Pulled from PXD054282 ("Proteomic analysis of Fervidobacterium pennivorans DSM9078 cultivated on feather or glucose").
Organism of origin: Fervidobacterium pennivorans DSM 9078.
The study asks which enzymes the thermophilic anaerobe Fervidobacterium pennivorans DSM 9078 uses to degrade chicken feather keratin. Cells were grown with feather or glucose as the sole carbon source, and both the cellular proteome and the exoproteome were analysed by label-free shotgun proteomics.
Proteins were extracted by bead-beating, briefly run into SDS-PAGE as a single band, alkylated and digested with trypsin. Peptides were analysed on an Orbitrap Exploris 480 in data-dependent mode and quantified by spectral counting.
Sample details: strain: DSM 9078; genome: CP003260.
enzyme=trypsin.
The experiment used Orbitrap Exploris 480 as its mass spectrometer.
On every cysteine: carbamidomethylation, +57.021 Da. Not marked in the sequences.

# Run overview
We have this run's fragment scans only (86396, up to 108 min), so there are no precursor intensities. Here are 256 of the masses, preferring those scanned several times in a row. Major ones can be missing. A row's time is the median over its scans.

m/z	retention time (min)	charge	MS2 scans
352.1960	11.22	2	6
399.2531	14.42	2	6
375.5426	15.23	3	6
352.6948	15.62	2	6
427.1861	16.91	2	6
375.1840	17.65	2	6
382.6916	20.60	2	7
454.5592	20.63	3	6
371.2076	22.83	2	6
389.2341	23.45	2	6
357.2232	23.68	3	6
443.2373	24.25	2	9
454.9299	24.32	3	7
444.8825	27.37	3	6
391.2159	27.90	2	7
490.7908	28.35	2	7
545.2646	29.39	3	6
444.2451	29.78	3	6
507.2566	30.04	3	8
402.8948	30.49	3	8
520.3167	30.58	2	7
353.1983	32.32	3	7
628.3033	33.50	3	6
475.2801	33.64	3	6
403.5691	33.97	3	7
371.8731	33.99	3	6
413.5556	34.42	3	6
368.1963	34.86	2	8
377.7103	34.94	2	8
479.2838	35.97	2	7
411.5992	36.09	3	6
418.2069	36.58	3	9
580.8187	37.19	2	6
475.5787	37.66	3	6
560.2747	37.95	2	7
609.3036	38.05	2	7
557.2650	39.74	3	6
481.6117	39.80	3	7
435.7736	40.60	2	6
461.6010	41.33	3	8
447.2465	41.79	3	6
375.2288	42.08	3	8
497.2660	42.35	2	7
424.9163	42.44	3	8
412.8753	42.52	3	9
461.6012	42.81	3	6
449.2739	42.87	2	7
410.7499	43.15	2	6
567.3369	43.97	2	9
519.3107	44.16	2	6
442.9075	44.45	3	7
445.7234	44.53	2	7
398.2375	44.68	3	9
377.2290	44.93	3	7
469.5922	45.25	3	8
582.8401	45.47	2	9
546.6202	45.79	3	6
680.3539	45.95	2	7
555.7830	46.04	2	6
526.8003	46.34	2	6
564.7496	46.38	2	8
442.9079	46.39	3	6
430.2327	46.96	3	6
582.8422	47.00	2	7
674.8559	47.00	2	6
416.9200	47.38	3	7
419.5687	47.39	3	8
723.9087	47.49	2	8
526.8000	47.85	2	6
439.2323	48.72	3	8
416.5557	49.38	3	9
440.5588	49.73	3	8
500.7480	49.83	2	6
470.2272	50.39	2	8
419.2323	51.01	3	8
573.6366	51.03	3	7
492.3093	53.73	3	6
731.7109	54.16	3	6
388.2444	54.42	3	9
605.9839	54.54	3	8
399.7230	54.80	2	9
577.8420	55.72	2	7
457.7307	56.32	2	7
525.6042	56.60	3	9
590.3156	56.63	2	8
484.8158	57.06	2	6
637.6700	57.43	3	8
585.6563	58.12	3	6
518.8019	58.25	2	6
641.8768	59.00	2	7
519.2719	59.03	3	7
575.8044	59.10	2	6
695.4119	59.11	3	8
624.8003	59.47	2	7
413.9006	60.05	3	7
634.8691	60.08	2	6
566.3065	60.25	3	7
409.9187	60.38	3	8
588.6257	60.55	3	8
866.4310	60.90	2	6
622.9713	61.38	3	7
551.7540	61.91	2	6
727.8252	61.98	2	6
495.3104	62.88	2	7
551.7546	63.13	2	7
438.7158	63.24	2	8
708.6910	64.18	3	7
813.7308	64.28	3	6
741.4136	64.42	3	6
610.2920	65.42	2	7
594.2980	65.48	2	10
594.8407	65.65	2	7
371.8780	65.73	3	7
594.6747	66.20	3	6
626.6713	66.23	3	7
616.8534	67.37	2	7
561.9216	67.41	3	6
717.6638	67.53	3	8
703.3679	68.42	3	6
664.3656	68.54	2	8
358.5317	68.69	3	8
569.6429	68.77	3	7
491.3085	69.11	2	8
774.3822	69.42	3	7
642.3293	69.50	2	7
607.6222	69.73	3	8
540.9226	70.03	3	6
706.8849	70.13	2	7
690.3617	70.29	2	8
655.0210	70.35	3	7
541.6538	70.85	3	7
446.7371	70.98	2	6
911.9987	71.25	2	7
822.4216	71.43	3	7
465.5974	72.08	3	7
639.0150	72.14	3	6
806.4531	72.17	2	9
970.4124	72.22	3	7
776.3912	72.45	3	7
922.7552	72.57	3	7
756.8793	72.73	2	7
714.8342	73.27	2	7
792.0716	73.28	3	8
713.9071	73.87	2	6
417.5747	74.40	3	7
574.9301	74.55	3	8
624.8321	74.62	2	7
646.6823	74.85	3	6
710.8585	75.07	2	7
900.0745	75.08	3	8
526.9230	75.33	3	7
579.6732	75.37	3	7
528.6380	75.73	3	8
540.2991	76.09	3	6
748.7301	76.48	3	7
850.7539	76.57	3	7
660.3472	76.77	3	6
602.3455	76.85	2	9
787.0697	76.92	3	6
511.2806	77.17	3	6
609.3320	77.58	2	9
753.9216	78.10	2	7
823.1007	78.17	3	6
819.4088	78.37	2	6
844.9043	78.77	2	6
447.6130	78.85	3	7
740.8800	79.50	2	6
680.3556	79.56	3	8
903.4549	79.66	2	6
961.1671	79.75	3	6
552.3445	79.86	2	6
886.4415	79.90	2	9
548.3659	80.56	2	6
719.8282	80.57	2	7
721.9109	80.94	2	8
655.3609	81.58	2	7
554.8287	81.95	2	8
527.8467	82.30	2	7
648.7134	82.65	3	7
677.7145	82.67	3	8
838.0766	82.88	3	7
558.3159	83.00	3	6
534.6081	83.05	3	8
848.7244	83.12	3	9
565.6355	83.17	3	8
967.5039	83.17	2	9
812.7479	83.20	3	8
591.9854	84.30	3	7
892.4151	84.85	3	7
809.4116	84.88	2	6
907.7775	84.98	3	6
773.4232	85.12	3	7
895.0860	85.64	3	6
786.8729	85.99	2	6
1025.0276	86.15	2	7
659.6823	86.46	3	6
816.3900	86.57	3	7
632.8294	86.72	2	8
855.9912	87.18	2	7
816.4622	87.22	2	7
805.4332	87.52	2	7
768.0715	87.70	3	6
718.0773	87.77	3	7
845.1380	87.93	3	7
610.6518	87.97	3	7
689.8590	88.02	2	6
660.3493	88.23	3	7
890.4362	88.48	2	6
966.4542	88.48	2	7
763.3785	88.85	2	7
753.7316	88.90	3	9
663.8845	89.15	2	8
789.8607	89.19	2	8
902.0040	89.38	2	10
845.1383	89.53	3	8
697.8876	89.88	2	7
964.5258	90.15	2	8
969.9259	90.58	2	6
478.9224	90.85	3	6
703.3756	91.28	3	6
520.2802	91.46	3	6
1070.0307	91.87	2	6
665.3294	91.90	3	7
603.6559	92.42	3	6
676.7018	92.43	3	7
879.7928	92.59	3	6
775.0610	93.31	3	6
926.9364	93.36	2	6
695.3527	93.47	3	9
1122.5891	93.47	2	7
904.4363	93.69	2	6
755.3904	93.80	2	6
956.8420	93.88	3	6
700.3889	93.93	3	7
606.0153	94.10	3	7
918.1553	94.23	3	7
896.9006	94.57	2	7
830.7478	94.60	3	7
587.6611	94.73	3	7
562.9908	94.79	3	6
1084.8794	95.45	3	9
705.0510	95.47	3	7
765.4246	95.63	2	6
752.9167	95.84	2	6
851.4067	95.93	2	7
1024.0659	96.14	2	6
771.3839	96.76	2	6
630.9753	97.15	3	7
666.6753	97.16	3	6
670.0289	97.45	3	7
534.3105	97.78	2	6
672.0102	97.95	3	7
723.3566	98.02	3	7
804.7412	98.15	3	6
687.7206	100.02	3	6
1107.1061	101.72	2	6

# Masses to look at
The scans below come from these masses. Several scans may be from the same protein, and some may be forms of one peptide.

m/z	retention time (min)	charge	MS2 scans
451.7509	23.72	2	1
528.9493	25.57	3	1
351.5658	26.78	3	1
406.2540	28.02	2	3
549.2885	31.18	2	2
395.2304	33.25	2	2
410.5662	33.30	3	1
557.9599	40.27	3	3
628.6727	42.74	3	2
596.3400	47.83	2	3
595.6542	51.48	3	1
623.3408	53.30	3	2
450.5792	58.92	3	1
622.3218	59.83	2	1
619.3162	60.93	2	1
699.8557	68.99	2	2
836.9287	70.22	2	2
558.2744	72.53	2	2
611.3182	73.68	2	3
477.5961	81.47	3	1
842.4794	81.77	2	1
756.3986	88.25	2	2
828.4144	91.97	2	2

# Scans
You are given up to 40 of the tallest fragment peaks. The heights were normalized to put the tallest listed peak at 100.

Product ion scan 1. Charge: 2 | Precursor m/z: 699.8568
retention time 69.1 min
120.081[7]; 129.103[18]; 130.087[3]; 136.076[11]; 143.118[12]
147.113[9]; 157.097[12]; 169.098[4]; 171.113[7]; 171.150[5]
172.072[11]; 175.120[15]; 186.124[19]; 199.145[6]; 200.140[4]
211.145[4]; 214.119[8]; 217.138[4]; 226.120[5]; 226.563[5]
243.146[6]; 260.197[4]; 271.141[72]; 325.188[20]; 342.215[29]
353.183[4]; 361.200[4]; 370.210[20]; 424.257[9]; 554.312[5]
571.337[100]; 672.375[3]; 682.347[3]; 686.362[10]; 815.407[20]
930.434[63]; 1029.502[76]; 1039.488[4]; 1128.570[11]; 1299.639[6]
Likeliest peptide: VGNVVDEDPLWR 0.99
Protein: Rad50/SbcC-type AAA domain-containing protein (Ferpe_1043, H9UCA7)
What each peak is:
175.120: y1
361.200: y2
571.337: y4
686.362: y5
815.407: y6
930.434: y7
1029.502: y8
1128.570: y9
1299.639: y11
157.097: b2
271.141: b3
370.210: b4
554.312: y4-NH3
353.183: b4-NH3
129.103: a2
243.146: a3
342.215: a4
171.150: internal VV-CO
172.072: internal GN
186.124: internal NV-CO
199.145: internal VV
211.145: internal PL
214.119: internal NV

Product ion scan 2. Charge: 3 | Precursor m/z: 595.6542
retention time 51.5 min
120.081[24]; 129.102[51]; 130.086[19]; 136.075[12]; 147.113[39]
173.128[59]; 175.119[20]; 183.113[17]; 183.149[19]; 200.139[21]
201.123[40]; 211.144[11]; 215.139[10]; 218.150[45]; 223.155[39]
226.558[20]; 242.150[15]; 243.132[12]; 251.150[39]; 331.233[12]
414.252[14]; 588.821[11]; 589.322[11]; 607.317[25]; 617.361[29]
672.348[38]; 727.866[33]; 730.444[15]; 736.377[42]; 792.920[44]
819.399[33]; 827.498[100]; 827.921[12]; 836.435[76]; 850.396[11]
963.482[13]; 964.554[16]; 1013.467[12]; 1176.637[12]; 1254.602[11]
Likeliest peptide: LSLQNEIERNEQIAK 0.99
Protein: Rad50/SbcC-type AAA domain-containing protein (Ferpe_1043, H9UCA7)
What each peak is:
147.113: y1
218.150: y2
331.233: y3
672.348: y11^2
736.377: y12^2
792.920: y13^2
836.435: y14^2
201.123: b2
727.866: b12^2
129.102: y1-H2O
130.086: y1-NH3
200.139: y2-H2O
827.921: y14-NH3^2
183.113: b2-H2O
173.128: a2
215.139: internal EI-CO
242.150: internal LQ
243.132: internal EI

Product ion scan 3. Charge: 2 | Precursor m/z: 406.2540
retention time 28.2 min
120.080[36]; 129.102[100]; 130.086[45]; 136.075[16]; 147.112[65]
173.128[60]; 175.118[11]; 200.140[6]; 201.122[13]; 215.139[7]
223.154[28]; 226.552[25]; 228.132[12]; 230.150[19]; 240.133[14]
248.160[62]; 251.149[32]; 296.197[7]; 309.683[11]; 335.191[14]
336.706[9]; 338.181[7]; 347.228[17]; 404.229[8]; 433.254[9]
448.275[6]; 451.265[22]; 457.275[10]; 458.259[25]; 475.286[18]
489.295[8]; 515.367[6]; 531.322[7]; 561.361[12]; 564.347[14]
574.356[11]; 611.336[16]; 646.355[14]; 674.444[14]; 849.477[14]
Likeliest peptide: HLSLLTK 0.99
Protein: Rad50/SbcC-type AAA domain-containing protein (Ferpe_1043, H9UCA7)
What each peak is:
147.112: y1
248.160: y2
561.361: y5
674.444: y6
251.149: b2
338.181: b3
451.265: b4
564.347: b5
129.102: y1-H2O
130.086: y1-NH3
230.150: y2-H2O
433.254: b4-H2O
223.154: a2

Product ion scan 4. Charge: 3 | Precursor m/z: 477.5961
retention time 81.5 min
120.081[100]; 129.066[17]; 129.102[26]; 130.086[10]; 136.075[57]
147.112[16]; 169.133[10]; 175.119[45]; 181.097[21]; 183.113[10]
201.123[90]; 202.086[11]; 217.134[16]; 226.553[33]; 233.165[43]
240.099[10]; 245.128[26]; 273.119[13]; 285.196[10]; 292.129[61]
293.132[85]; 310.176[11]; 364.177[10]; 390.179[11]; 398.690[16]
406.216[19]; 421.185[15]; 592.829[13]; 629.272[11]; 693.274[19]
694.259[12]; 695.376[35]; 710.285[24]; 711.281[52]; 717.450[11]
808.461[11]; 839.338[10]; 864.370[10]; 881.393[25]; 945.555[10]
Likeliest peptide: DIEQEVIKELSK 0.90
Protein: Rad50/SbcC-type AAA domain-containing protein (Ferpe_1043, H9UCA7)
What each peak is:
147.112: y1
717.450: y6
945.555: y8
129.102: y1-H2O
130.086: y1-NH3
592.829: y10-H2O^2
201.123: a2

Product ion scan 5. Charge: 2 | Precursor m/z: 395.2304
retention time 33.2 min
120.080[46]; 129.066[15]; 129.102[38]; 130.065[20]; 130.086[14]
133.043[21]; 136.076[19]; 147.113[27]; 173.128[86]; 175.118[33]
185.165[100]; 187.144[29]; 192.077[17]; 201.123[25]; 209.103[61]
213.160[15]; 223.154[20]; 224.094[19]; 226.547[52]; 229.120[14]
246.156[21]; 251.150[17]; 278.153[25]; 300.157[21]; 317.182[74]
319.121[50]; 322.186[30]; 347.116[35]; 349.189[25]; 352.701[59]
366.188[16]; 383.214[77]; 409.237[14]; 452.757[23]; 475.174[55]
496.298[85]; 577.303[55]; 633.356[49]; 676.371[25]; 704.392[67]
Likeliest peptide: LVEVAMK 0.98
Protein: Rad50/SbcC-type AAA domain-containing protein (Ferpe_1043, H9UCA7)
What each peak is:
147.113: y1
278.153: y2
349.189: y3
577.303: y5
676.371: y6
213.160: b2
129.102: y1-H2O
130.086: y1-NH3
185.165: a2

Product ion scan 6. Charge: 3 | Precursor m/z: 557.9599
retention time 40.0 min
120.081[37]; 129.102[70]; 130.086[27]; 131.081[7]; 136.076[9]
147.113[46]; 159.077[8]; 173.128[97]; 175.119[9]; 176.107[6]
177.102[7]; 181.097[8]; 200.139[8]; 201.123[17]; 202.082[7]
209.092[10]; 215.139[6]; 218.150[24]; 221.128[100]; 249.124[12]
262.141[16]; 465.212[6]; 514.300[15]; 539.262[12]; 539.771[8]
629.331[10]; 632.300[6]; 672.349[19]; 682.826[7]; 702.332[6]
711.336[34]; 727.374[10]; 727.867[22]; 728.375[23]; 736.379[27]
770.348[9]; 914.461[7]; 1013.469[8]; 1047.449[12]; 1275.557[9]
Relative to scan 2, this peptide measures about 113.08 Da lighter. Shared peaks include scan 2's y1, y2, y11^2 and y12^2.
Likeliest peptide: SLQNEIERNEQIAK 0.90
Protein: Rad50/SbcC-type AAA domain-containing protein (Ferpe_1043, H9UCA7)
What each peak is:
147.113: y1
218.150: y2
672.349: y11^2
736.379: y12^2
201.123: b2
727.867: b12^2
129.102: y1-H2O
130.086: y1-NH3
200.139: y2-H2O
727.374: y12-H2O^2
173.128: a2
728.375: b12^2 13C

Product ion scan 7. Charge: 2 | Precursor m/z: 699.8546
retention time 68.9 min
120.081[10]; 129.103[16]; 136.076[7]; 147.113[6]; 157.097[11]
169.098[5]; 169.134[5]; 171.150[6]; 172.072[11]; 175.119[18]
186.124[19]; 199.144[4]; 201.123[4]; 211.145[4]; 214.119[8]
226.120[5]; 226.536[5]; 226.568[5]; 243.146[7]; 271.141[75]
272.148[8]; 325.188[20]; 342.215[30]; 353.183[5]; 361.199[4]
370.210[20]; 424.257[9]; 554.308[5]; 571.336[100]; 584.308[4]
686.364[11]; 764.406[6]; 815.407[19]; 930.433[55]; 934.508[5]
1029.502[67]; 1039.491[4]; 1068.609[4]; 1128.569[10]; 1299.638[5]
Same precursor as scan 1 and at about the same time. Recurring here: that scan's y2, y4, y5, y6, y7, y8, y9 and y11.
Likeliest peptide: VGNVVDEDPLWR 0.99
Protein: Rad50/SbcC-type AAA domain-containing protein (Ferpe_1043, H9UCA7)
What each peak is:
175.119: y1
361.199: y2
571.336: y4
686.364: y5
815.407: y6
930.433: y7
1029.502: y8
1128.569: y9
1299.638: y11
157.097: b2
271.141: b3
370.210: b4
584.308: b6
554.308: y4-NH3
353.183: b4-NH3
129.103: a2
243.146: a3
342.215: a4
171.150: internal VV-CO
172.072: internal GN
186.124: internal NV-CO
199.144: internal VV
211.145: internal PL
214.119: internal NV

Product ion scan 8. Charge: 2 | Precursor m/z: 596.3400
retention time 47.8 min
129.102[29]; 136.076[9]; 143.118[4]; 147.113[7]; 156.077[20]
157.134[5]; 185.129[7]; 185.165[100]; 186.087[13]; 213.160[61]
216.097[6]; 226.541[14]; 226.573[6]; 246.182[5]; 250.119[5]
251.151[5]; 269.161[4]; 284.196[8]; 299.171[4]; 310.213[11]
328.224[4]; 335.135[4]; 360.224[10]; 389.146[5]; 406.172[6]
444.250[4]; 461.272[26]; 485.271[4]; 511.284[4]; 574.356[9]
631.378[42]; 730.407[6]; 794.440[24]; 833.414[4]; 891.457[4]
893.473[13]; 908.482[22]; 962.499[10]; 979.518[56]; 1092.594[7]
Likeliest peptide: VLANYGITNVK 0.99
Protein: Rad50/SbcC-type AAA domain-containing protein (Ferpe_1043, H9UCA7)
What each peak is:
147.113: y1
246.182: y2
360.224: y3
461.272: y4
574.356: y5
631.378: y6
794.440: y7
908.482: y8
979.518: y9
1092.594: y10
213.160: b2
284.196: b3
129.102: y1-H2O
891.457: y8-NH3
962.499: y9-NH3
185.165: a2
157.134: internal LA-CO
185.129: internal LA
186.087: internal AN
216.097: internal TN
299.171: internal LAN
335.135: internal NYG
406.172: internal ANYG
136.076: imm. Y

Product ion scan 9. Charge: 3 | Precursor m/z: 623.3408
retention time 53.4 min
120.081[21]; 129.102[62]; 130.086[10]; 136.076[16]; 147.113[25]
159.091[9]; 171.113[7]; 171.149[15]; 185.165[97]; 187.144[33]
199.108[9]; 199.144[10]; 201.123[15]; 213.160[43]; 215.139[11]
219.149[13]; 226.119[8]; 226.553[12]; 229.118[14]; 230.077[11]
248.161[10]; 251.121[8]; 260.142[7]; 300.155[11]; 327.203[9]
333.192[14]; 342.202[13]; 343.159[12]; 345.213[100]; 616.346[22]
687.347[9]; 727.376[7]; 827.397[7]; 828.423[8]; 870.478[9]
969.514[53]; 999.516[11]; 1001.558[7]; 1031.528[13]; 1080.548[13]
Likeliest peptide: LVEVAMKQPQQPSVWK 0.90
Protein: Rad50/SbcC-type AAA domain-containing protein (Ferpe_1043, H9UCA7)
What each peak is:
147.113: y1
333.192: y2
616.346: y5
969.514: y8
213.160: b2
342.202: b3
129.102: y1-H2O
130.086: y1-NH3
727.376: y6-NH3
1080.548: y9-NH3
185.165: a2
171.113: internal VA
201.123: internal VE-CO
226.119: internal QP
229.118: internal VE
260.142: internal MK
300.155: internal EVA
159.091: imm. W

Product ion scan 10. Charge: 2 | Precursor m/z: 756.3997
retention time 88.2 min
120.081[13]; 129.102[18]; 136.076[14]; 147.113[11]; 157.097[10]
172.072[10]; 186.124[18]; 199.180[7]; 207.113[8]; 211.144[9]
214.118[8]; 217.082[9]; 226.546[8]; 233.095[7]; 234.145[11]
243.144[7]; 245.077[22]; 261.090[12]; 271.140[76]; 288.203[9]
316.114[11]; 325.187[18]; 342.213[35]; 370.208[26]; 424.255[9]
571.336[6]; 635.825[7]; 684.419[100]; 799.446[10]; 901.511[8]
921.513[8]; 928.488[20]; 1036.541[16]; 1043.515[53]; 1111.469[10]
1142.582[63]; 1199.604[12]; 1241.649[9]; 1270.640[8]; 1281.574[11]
Against scan 1, the neutral mass is about 113.09 Da heavier. Recurring here: scan 1's b2, b3 and b4. Shifted by that mass: scan 1's y1 to 288.203 (y2 here), y4 to 684.419 (y5 here), y5 to 799.446 (y6 here), y6 to 928.488 (y7 here), y7 to 1043.515 (y8 here).
Likeliest peptide: VGNVVDEDPLWRL 0.99
Protein: Rad50/SbcC-type AAA domain-containing protein (Ferpe_1043, H9UCA7)
What each peak is:
288.203: y2
684.419: y5
799.446: y6
928.488: y7
1043.515: y8
1142.582: y9
1241.649: y10
157.097: b2
271.140: b3
370.208: b4
129.102: a2
243.144: a3
342.213: a4
172.072: internal GN
186.124: internal NV-CO
211.144: internal PL
214.118: internal NV
217.082: internal DE-CO
245.077: internal DE

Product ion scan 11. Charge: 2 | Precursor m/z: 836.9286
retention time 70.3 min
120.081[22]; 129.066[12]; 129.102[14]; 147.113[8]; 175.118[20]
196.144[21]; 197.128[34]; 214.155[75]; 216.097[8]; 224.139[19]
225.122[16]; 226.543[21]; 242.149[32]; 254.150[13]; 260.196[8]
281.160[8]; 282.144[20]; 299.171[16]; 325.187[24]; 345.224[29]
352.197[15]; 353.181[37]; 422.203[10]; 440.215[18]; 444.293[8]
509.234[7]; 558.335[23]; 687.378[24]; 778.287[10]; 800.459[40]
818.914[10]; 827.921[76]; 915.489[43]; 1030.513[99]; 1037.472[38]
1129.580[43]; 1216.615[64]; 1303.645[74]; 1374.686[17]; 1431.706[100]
Likeliest peptide: QLGASSVDDLENVGLR 0.99
Protein: Rad50/SbcC-type AAA domain-containing protein (Ferpe_1043, H9UCA7)
What each peak is:
175.118: y1
345.224: y3
444.293: y4
558.335: y5
687.378: y6
800.459: y7
915.489: y8
1030.513: y9
1129.580: y10
1216.615: y11
1303.645: y12
1374.686: y13
1431.706: y14
242.149: b2
299.171: b3
224.139: b2-H2O
225.122: b2-NH3
281.160: b3-H2O
282.144: b3-NH3
352.197: b4-H2O
353.181: b4-NH3
440.215: b5-NH3
214.155: a2
827.921: precursor-H2O^2
129.066: internal GA
216.097: internal GAS

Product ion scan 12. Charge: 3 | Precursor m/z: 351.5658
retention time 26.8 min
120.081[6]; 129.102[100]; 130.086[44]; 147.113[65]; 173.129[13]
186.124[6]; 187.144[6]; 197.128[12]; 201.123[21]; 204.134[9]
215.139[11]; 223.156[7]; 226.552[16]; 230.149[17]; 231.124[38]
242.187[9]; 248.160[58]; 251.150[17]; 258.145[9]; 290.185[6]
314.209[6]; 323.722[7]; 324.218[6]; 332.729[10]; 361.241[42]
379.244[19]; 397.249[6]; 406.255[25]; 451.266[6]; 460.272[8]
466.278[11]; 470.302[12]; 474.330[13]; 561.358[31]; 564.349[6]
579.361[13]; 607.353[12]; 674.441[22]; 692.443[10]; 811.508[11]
Compared with scan 3, the neutral mass is about 241.18 Da heavier. Shared peaks include scan 3's y1, y2, y5 and y6. Shifted by that mass: scan 3's b3 to 579.361 (b5 here), b4 to 692.443 (b6 here).
Likeliest peptide: LKHLSLLTK 0.99
Protein: Rad50/SbcC-type AAA domain-containing protein (Ferpe_1043, H9UCA7)
What each peak is:
147.113: y1
248.160: y2
361.241: y3
474.330: y4
561.358: y5
674.441: y6
811.508: y7
406.255: y7^2
470.302: y8^2
242.187: b2
379.244: b3
579.361: b5
290.185: b5^2
692.443: b6
129.102: y1-H2O
130.086: y1-NH3
230.149: y2-H2O
397.249: y7-H2O^2
173.129: internal LS-CO
187.144: internal LT-CO
197.128: internal LT-H2O
201.123: internal LS
215.139: internal LT
223.156: internal HL-CO
251.150: internal HL
314.209: internal LSL
451.266: internal HLSL
466.278: internal KHLS

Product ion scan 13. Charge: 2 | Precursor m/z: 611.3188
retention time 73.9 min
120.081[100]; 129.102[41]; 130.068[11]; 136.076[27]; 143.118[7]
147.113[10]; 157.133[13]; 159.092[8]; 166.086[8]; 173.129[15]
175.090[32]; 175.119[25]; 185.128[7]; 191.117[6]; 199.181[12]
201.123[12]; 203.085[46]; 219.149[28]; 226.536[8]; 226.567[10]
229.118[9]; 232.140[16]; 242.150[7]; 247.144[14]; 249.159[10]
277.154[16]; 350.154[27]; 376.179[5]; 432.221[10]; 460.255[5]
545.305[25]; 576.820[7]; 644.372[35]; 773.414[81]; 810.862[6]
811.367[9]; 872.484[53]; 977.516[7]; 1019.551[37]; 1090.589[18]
Likeliest peptide: MAFVEVLQER 0.99
Protein: Rad50/SbcC-type AAA domain-containing protein (Ferpe_1043, H9UCA7)
What each peak is:
175.119: y1
432.221: y3
545.305: y4
644.372: y5
773.414: y6
872.484: y7
1019.551: y8
1090.589: y9
203.085: b2
350.154: b3
175.090: a2
201.123: internal VE-CO
219.149: internal FV-CO
229.118: internal VE
242.150: internal LQ
247.144: internal FV
120.081: imm. F

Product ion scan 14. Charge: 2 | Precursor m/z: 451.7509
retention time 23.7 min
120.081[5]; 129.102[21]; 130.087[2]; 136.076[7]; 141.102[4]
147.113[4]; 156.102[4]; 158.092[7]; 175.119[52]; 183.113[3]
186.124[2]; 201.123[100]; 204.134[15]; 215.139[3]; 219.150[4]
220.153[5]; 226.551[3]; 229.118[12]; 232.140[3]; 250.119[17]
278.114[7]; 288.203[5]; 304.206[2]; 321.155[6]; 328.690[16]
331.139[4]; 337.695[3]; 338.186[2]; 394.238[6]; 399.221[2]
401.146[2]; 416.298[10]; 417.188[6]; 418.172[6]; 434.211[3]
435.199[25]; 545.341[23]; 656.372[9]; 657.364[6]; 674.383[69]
Likeliest peptide: DIEEKLR 0.75 or DLEEKIR 0.10 or DIEEKIR 0.10
Protein: Rad50/SbcC-type AAA domain-containing protein (Ferpe_1043, H9UCA7)
What each peak is, assuming the first:
175.119: y1
288.203: y2
416.298: y3
545.341: y4
674.383: y5
337.695: y5^2
394.238: y6^2
229.118: b2
158.092: y1-NH3
656.372: y5-H2O
328.690: y5-H2O^2
201.123: a2

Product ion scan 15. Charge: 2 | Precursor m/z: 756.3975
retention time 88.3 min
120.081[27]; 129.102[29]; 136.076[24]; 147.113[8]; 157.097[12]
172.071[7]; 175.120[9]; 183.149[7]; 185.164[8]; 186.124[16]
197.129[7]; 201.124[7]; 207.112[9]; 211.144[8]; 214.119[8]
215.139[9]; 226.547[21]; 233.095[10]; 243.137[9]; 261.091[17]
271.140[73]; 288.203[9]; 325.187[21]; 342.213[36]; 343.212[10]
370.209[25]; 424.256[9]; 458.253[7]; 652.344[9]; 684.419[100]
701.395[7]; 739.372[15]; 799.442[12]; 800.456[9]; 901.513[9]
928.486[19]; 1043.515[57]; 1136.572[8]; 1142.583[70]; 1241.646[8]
The same precursor as scan 10 and at about the same time. Recurring here: that scan's b4, y2, y5, y6, y7, y8, y9 and y10.
Likeliest peptide: VGNVVDEDPLWRL 0.99
Protein: Rad50/SbcC-type AAA domain-containing protein (Ferpe_1043, H9UCA7)
What each peak is:
288.203: y2
684.419: y5
799.442: y6
928.486: y7
1043.515: y8
1142.583: y9
1241.646: y10
157.097: b2
271.140: b3
370.209: b4
129.102: a2
342.213: a4
172.071: internal GN
183.149: internal PL-CO
186.124: internal NV-CO
211.144: internal PL
214.119: internal NV

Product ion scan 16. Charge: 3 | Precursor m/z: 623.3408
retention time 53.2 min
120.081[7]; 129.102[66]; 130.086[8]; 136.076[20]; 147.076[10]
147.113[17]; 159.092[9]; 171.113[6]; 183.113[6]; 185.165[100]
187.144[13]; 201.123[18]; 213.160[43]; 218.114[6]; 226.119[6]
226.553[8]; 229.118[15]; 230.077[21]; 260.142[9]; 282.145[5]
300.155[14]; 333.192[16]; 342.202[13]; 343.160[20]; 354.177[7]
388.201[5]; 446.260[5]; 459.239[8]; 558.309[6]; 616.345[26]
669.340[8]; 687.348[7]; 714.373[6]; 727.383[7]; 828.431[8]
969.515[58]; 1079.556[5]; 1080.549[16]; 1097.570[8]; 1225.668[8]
Same precursor as scan 9 and at about the same time. The peaks in common include scan 9's b2, b3, y1, y2, y5 and y8.
Likeliest peptide: LVEVAMKQPQQPSVWK 0.99
Protein: Rad50/SbcC-type AAA domain-containing protein (Ferpe_1043, H9UCA7)
What each peak is:
147.113: y1
333.192: y2
616.345: y5
969.515: y8
1097.570: y9
1225.668: y10
714.373: y12^2
828.431: y14^2
213.160: b2
342.202: b3
129.102: y1-H2O
130.086: y1-NH3
727.383: y6-NH3
1079.556: y9-H2O
1080.549: y9-NH3
185.165: a2
171.113: internal VA
201.123: internal VE-CO
226.119: internal QP
229.118: internal VE
260.142: internal MK
282.145: internal EVA-H2O
300.155: internal EVA
354.177: internal QPQ
388.201: internal MKQ
459.239: internal AMKQ
159.092: imm. W

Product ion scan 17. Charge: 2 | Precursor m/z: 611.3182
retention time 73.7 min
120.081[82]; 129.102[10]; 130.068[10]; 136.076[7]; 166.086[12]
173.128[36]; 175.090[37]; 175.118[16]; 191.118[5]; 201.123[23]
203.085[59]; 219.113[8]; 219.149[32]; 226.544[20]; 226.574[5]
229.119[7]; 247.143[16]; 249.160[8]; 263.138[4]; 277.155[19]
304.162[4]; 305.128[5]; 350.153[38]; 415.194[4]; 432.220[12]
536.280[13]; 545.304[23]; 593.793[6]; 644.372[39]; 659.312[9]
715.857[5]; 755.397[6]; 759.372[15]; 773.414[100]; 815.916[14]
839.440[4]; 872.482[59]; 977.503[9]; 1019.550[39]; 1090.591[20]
The same precursor as scan 13 and at about the same time. Recurring here: that scan's y1, y3, y4, y5, y6, y7, y8 and y9.
Likeliest peptide: MAFVEVLQER 0.99
Protein: Rad50/SbcC-type AAA domain-containing protein (Ferpe_1043, H9UCA7)
What each peak is:
175.118: y1
304.162: y2
432.220: y3
545.304: y4
644.372: y5
773.414: y6
872.482: y7
1019.550: y8
1090.591: y9
203.085: b2
350.153: b3
415.194: y3-NH3
755.397: y6-H2O
175.090: a2
191.118: internal AF-CO
201.123: internal VE-CO
219.113: internal AF
219.149: internal FV-CO
229.119: internal VE
247.143: internal FV
120.081: imm. F

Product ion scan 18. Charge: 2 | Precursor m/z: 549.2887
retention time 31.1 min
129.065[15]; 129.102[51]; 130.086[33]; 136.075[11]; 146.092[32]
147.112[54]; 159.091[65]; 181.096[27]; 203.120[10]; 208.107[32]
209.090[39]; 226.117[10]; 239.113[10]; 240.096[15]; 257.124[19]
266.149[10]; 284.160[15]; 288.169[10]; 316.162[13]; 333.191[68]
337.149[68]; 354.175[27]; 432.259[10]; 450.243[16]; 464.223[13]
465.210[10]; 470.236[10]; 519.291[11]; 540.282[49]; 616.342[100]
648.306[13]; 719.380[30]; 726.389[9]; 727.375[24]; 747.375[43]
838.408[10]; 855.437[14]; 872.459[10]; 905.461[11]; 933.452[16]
Against scan 9, this peptide measures about 770.44 Da lighter. The peaks in common include scan 9's y1, y2 and y5.
Likeliest peptide: QPQQPSVWK 0.99
Protein: Rad50/SbcC-type AAA domain-containing protein (Ferpe_1043, H9UCA7)
What each peak is:
147.112: y1
333.191: y2
432.259: y3
519.291: y4
616.342: y5
872.459: y7
226.117: b2
354.175: b3
129.102: y1-H2O
130.086: y1-NH3
316.162: y2-NH3
726.389: y6-H2O
727.375: y6-NH3
855.437: y7-NH3
208.107: b2-H2O
209.090: b2-NH3
337.149: b3-NH3
464.223: b4-H2O
465.210: b4-NH3
648.306: b6-H2O
747.375: b7-H2O
933.452: b8-H2O
540.282: precursor-H2O^2
257.124: internal QQ
266.149: internal PSV-H2O
284.160: internal PSV
470.236: internal PSVW
159.091: imm. W

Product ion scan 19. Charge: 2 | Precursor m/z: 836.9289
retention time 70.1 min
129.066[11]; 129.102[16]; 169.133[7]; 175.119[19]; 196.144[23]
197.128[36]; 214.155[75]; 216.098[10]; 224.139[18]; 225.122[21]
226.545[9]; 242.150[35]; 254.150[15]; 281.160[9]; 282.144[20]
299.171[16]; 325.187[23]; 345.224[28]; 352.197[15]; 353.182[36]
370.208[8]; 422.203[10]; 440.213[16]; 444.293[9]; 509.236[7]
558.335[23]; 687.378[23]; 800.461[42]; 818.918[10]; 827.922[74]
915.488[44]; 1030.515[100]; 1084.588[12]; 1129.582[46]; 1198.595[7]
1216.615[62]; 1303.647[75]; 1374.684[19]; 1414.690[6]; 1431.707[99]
Same precursor as scan 11 and at about the same time. Recurring here: that scan's y7, y8, y9, y10, y11, y12, y13 and y14.
Likeliest peptide: QLGASSVDDLENVGLR 0.99
Protein: Rad50/SbcC-type AAA domain-containing protein (Ferpe_1043, H9UCA7)
What each peak is:
175.119: y1
345.224: y3
444.293: y4
558.335: y5
687.378: y6
800.461: y7
915.488: y8
1030.515: y9
1129.582: y10
1216.615: y11
1303.647: y12
1374.684: y13
1431.707: y14
242.150: b2
299.171: b3
370.208: b4
1198.595: y11-H2O
1414.690: y14-NH3
224.139: b2-H2O
225.122: b2-NH3
281.160: b3-H2O
282.144: b3-NH3
352.197: b4-H2O
353.182: b4-NH3
440.213: b5-NH3
214.155: a2
827.922: precursor-H2O^2
129.066: internal GA
216.098: internal GAS

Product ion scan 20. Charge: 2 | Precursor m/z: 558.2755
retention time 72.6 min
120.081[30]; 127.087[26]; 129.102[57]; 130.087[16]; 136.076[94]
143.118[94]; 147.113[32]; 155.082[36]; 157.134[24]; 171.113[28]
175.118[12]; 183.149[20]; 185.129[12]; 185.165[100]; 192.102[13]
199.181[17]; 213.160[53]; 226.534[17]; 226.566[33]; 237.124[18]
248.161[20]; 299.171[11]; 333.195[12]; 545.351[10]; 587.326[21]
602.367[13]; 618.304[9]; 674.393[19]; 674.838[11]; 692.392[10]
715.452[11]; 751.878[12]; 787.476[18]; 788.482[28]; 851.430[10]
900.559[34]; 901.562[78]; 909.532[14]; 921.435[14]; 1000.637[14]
Likeliest peptide: YTEFLEWK 0.90
Protein: Rad50/SbcC-type AAA domain-containing protein (Ferpe_1043, H9UCA7)
What each peak is:
147.113: y1
333.195: y2
851.430: y6
129.102: y1-H2O
130.087: y1-NH3
237.124: a2
120.081: imm. F
136.076: imm. Y

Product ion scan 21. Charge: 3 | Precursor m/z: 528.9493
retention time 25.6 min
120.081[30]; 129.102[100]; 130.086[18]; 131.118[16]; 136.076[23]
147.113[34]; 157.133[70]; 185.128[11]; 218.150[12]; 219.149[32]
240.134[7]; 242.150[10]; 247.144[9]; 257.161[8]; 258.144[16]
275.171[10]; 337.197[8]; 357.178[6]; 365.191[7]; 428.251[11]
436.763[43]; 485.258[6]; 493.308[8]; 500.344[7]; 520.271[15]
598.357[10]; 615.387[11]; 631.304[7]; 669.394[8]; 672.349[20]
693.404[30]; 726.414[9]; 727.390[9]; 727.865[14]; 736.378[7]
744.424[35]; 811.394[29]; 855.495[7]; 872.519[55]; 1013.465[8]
Compared with scan 6, the neutral mass is about 87.03 Da lighter. The peaks in common include that scan's y1, y2, y11^2 and y12^2.
Likeliest peptide: LQNEIERNEQIAK 0.90
Protein: Rad50/SbcC-type AAA domain-containing protein (Ferpe_1043, H9UCA7)
What each peak is:
147.113: y1
218.150: y2
672.349: y11^2
736.378: y12^2
242.150: b2
129.102: y1-H2O
130.086: y1-NH3
485.258: y8-H2O^2
727.865: y12-NH3^2

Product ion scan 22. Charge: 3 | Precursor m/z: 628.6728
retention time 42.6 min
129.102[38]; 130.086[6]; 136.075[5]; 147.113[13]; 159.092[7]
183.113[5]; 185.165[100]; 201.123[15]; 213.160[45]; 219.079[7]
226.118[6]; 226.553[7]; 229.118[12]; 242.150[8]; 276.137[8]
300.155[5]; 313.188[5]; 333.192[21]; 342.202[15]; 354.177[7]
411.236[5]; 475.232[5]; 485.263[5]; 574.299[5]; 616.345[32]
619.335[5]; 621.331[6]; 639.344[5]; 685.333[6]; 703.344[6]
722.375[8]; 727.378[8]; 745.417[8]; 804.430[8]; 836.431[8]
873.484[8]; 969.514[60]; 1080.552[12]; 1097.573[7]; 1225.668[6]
Compared with scan 18, this peptide measures about 786.43 Da heavier. Recurring here: that scan's y1, y2 and y5.
Likeliest peptide: LVEVSMKQPQQPSVWK 0.75 or LVEVAM[+15.9949]KQPQQPSVWK 0.15
What each peak is, assuming the first:
147.113: y1
333.192: y2
616.345: y5
969.514: y8
485.263: y8^2
1097.573: y9
1225.668: y10
722.375: y12^2
836.431: y14^2
213.160: b2
342.202: b3
129.102: y1-H2O
130.086: y1-NH3
727.378: y6-NH3
1080.552: y9-NH3
185.165: a2
201.123: internal VE-CO
219.079: internal SM
226.118: internal QP
229.118: internal VE
354.177: internal QPQ
475.232: internal SMKQ
159.092: imm. W

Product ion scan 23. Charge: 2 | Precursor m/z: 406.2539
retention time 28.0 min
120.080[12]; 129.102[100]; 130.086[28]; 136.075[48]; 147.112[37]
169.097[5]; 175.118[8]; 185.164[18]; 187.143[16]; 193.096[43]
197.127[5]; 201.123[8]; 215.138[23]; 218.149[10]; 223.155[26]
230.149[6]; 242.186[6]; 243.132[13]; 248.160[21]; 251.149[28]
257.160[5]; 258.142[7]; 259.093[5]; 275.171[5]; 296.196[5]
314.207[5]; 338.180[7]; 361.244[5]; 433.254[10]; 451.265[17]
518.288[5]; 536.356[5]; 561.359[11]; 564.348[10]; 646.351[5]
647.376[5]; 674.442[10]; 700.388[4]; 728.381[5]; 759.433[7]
Same precursor as scan 3 and at about the same time. Recurring here: that scan's b2, b3, b4, b5, y1, y2, y5 and y6.
Likeliest peptide: HLSLLTK 0.99
Protein: Rad50/SbcC-type AAA domain-containing protein (Ferpe_1043, H9UCA7)
What each peak is:
147.112: y1
248.160: y2
361.244: y3
561.359: y5
674.442: y6
251.149: b2
338.180: b3
451.265: b4
564.348: b5
129.102: y1-H2O
130.086: y1-NH3
230.149: y2-H2O
433.254: b4-H2O
223.155: a2
536.356: a5
296.196: internal LSL-H2O
314.207: internal LSL

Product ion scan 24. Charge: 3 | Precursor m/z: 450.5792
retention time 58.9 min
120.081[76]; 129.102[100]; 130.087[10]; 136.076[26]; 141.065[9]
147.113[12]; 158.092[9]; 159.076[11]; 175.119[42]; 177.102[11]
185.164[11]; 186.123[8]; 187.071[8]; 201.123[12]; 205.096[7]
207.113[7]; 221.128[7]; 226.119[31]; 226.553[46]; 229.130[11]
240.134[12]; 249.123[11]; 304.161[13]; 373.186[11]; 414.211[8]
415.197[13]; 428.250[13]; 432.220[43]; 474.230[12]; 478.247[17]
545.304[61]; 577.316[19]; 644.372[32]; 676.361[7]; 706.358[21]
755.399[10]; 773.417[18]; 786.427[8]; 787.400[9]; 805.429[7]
Against scan 13, the neutral mass is about 128.09 Da heavier. The peaks in common include scan 13's y1, y3, y4, y5 and y6. Moved by the same mass: that scan's b3 to 478.247 (b4 here).
Likeliest peptide: KMAFVEVLQER 0.99
Protein: Rad50/SbcC-type AAA domain-containing protein (Ferpe_1043, H9UCA7)
What each peak is:
175.119: y1
304.161: y2
432.220: y3
545.304: y4
644.372: y5
773.417: y6
478.247: b4
577.316: b5
706.358: b6
805.429: b7
158.092: y1-NH3
414.211: y3-H2O
415.197: y3-NH3
755.399: y6-H2O
120.081: imm. F

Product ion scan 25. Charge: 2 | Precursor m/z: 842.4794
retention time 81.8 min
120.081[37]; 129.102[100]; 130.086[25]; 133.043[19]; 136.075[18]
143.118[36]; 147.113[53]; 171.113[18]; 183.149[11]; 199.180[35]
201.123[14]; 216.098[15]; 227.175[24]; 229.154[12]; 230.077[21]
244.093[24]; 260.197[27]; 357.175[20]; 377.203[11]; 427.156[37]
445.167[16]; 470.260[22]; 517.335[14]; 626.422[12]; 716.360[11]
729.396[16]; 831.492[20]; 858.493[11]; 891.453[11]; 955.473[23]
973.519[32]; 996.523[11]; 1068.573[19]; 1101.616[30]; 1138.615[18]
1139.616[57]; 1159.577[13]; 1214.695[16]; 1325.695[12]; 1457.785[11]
Likeliest peptide: LLNELKDIEQEVIK 0.99
Protein: Rad50/SbcC-type AAA domain-containing protein (Ferpe_1043, H9UCA7)
What each peak is:
147.113: y1
260.197: y2
858.493: y7
973.519: y8
1101.616: y9
1214.695: y10
1457.785: y12
729.396: y12^2
227.175: b2
470.260: b4
1325.695: b11
129.102: y1-H2O
130.086: y1-NH3
199.180: a2
357.175: internal LNE

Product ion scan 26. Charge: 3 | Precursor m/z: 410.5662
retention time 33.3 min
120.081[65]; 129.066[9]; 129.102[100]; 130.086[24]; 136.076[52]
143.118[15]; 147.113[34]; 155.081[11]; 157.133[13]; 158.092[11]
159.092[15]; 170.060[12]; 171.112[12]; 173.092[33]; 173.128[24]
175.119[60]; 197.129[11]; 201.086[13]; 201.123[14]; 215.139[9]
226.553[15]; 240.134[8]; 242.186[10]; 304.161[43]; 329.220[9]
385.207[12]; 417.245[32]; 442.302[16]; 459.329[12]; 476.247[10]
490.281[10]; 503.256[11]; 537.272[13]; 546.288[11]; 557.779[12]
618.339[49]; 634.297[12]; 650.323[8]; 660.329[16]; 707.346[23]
Likeliest peptide: KLSLQNEIER 0.99
Protein: Rad50/SbcC-type AAA domain-containing protein (Ferpe_1043, H9UCA7)
What each peak is:
175.119: y1
304.161: y2
417.245: y3
546.288: y4
660.329: y5
242.186: b2
329.220: b3
442.302: b4
158.092: y1-NH3

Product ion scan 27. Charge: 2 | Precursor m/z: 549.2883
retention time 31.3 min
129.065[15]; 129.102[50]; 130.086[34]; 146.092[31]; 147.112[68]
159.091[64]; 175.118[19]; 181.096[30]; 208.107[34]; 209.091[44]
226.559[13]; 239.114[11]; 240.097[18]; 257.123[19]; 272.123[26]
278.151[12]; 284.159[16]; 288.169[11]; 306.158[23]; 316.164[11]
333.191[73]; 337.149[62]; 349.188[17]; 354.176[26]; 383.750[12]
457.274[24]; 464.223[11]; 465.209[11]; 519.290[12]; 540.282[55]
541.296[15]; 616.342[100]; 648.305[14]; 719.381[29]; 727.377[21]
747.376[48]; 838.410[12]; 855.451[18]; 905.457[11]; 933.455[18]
Same precursor as scan 18 and at about the same time. The peaks in common include that scan's b3, y1, y2, y4 and y5.
Likeliest peptide: QPQQPSVWK 0.99
Protein: Rad50/SbcC-type AAA domain-containing protein (Ferpe_1043, H9UCA7)
What each peak is:
147.112: y1
333.191: y2
519.290: y4
616.342: y5
354.176: b3
129.102: y1-H2O
130.086: y1-NH3
316.164: y2-NH3
727.377: y6-NH3
208.107: b2-H2O
209.091: b2-NH3
337.149: b3-NH3
464.223: b4-H2O
465.209: b4-NH3
648.305: b6-H2O
747.376: b7-H2O
933.455: b8-H2O
540.282: precursor-H2O^2
257.123: internal QQ
284.159: internal PSV
159.091: imm. W

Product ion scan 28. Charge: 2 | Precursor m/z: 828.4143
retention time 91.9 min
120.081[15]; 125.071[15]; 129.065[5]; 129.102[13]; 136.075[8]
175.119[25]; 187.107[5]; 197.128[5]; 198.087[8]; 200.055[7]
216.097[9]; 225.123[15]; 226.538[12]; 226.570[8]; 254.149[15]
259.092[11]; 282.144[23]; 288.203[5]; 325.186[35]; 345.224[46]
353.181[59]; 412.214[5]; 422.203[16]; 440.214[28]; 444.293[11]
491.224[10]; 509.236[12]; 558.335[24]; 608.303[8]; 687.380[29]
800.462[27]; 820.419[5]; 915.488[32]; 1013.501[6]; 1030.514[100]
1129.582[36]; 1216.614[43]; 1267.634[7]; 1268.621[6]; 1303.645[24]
Compared with scan 11, the neutral mass is about 17.03 Da lighter. Recurring here: scan 11's y5, y6, y7, y8, y9, y10, y11 and y12. Shifted by that mass: scan 11's b2 to 225.123, b3 to 282.144.
Likeliest peptide: [-17.0265]-QLGASSVDDLENVGLR 0.99
Protein: Rad50/SbcC-type AAA domain-containing protein (Ferpe_1043, H9UCA7)
What each peak is:
175.119: y1
288.203: y2
345.224: y3
444.293: y4
558.335: y5
687.380: y6
800.462: y7
915.488: y8
1030.514: y9
1129.582: y10
1216.614: y11
1303.645: y12
225.123: b2
282.144: b3
353.181: b4
440.214: b5
422.203: b5-H2O
509.236: b6-H2O
608.303: b7-H2O
197.128: a2
254.149: a3
325.186: a4
129.065: internal GA
187.107: internal SV
198.087: internal GAS-H2O
216.097: internal GAS

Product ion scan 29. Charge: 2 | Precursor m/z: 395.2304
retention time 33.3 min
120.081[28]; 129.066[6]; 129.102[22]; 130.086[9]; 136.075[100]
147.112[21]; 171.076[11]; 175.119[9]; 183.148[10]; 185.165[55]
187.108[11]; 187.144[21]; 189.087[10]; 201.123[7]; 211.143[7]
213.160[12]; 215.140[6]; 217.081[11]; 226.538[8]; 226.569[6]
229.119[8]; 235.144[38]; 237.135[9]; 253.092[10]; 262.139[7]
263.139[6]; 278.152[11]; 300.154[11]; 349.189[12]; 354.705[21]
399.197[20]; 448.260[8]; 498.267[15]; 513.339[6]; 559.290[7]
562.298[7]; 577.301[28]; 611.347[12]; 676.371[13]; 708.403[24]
Same precursor as scan 5 and at about the same time. Recurring here: scan 5's b2, y1, y2, y3, y5 and y6.
Likeliest peptide: LVEVAMK 0.99
Protein: Rad50/SbcC-type AAA domain-containing protein (Ferpe_1043, H9UCA7)
What each peak is:
147.112: y1
278.152: y2
349.189: y3
448.260: y4
577.301: y5
676.371: y6
213.160: b2
129.102: y1-H2O
130.086: y1-NH3
559.290: y5-H2O
185.165: a2
300.154: internal EVA
Likely co-fragmented peptide: YVTDPLVHDK, 3+, precursor 396.21. Ions: y2 262.139, b2 263.139, y3 399.197, y4 498.267, y5 611.347, y6 708.403

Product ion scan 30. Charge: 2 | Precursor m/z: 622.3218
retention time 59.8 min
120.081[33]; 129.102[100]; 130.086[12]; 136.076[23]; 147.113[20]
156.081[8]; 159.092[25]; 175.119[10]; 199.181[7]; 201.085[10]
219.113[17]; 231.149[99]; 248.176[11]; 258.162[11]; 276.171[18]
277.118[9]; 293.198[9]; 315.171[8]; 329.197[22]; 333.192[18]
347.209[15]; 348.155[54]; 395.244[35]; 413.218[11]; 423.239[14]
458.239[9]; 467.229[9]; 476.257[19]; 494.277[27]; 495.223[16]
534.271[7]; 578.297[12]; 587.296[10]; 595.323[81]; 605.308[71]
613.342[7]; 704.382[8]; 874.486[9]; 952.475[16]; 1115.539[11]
Likeliest peptide: KYTEFLEWK 0.99
Protein: Rad50/SbcC-type AAA domain-containing protein (Ferpe_1043, H9UCA7)
What each peak is:
147.113: y1
333.192: y2
952.475: y7
1115.539: y8
129.102: y1-H2O
130.086: y1-NH3
704.382: y5-H2O
120.081: imm. F
136.076: imm. Y
159.092: imm. W

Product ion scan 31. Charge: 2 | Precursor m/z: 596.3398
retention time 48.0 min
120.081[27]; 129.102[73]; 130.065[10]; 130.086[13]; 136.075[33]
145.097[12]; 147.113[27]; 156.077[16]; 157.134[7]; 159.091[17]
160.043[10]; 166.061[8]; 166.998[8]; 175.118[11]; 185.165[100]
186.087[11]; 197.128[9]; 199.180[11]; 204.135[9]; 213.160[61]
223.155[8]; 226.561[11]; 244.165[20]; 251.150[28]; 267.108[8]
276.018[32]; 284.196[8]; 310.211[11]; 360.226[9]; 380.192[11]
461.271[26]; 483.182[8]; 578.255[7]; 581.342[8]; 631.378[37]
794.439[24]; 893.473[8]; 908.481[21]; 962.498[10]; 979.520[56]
Same precursor as scan 8 and at about the same time. The peaks in common include that scan's b3, y1, y3, y4, y6, y7, y8 and y9.
Likeliest peptide: VLANYGITNVK 0.99
Protein: Rad50/SbcC-type AAA domain-containing protein (Ferpe_1043, H9UCA7)
What each peak is:
147.113: y1
360.226: y3
461.271: y4
631.378: y6
794.439: y7
908.481: y8
979.520: y9
213.160: b2
284.196: b3
129.102: y1-H2O
130.086: y1-NH3
962.498: y9-NH3
185.165: a2
186.087: internal AN
136.075: imm. Y

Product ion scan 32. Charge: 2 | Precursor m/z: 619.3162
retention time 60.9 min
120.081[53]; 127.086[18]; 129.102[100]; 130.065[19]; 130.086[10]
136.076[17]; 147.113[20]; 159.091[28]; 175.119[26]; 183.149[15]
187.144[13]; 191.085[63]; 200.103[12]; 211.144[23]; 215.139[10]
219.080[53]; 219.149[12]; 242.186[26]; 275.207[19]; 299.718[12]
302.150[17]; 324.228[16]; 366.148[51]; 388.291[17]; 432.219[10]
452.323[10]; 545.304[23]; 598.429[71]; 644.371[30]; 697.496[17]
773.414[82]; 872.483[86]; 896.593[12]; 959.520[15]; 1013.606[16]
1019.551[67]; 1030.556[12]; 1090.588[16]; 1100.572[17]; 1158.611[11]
Relative to scan 13, this peptide measures about 15.99 Da heavier. Shared peaks include that scan's y1, y3, y4, y5, y6, y7, y8 and y9. Shifted by that mass: scan 13's b2 to 219.080, b3 to 366.148.
Likeliest peptide: M[+15.9949]AFVEVLQER 0.99
Protein: Rad50/SbcC-type AAA domain-containing protein (Ferpe_1043, H9UCA7)
What each peak is:
175.119: y1
432.219: y3
545.304: y4
644.371: y5
773.414: y6
872.483: y7
1019.551: y8
1090.588: y9
219.080: b2
366.148: b3
302.150: b3-CH4SO
191.085: a2
120.081: imm. F
Likely co-fragmented peptide: KITIWTSEAQVPILKK, 3+, precursor 619.04. Ions: y1 147.113, b2 242.186, y2 275.207, y3 388.291, y5 598.429, y6 697.496, y8 896.593, b8 959.520, b9 1030.556, b10 1158.611

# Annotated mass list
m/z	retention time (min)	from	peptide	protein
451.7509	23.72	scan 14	DIEEKLR (I or L uncertain)	Rad50/SbcC-type AAA domain-containing protein (H9UCA7)
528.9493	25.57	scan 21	LQNEIERNEQIAK	Rad50/SbcC-type AAA domain-containing protein (H9UCA7)
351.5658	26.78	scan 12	LKHLSLLTK	Rad50/SbcC-type AAA domain-containing protein (H9UCA7)
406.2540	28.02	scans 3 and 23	HLSLLTK	Rad50/SbcC-type AAA domain-containing protein (H9UCA7)
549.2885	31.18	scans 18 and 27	QPQQPSVWK	Rad50/SbcC-type AAA domain-containing protein (H9UCA7)
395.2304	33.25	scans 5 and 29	LVEVAMK	Rad50/SbcC-type AAA domain-containing protein (H9UCA7)
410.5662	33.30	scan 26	KLSLQNEIER	Rad50/SbcC-type AAA domain-containing protein (H9UCA7)
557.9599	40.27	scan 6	SLQNEIERNEQIAK	Rad50/SbcC-type AAA domain-containing protein (H9UCA7)
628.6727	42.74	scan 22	LVEVSMKQPQQPSVWK (uncertain)	-
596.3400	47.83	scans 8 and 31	VLANYGITNVK	Rad50/SbcC-type AAA domain-containing protein (H9UCA7)
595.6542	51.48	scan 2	LSLQNEIERNEQIAK	Rad50/SbcC-type AAA domain-containing protein (H9UCA7)
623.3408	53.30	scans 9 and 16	LVEVAMKQPQQPSVWK	Rad50/SbcC-type AAA domain-containing protein (H9UCA7)
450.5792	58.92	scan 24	KMAFVEVLQER	Rad50/SbcC-type AAA domain-containing protein (H9UCA7)
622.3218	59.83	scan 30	KYTEFLEWK	Rad50/SbcC-type AAA domain-containing protein (H9UCA7)
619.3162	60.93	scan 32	M[+15.9949]AFVEVLQER	Rad50/SbcC-type AAA domain-containing protein (H9UCA7)
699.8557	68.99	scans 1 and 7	VGNVVDEDPLWR	Rad50/SbcC-type AAA domain-containing protein (H9UCA7)
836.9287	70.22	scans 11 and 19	QLGASSVDDLENVGLR	Rad50/SbcC-type AAA domain-containing protein (H9UCA7)
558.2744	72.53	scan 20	YTEFLEWK	Rad50/SbcC-type AAA domain-containing protein (H9UCA7)
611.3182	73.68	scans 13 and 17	MAFVEVLQER	Rad50/SbcC-type AAA domain-containing protein (H9UCA7)
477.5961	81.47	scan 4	DIEQEVIKELSK	Rad50/SbcC-type AAA domain-containing protein (H9UCA7)
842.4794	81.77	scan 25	LLNELKDIEQEVIK	Rad50/SbcC-type AAA domain-containing protein (H9UCA7)
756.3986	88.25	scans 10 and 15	VGNVVDEDPLWRL	Rad50/SbcC-type AAA domain-containing protein (H9UCA7)
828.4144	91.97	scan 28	[-17.0265]-QLGASSVDDLENVGLR	Rad50/SbcC-type AAA domain-containing protein (H9UCA7)

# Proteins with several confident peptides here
- Scans 1, 2, 3, 4, 5, 6, 7, 8, 9, 10, 11, 12, 13, 14, 15, 16, 17, 18, 19, 20, 21, 23, 24, 25, 26, 27, 28, 29, 30, 31 and 32: 20 peptides of Rad50/SbcC-type AAA domain-containing protein (Ferpe_1043, H9UCA7). These scans cover residues 280-311, 317-329, 358-373, 424-461, 466-474 and 483-500 of its 819 residues.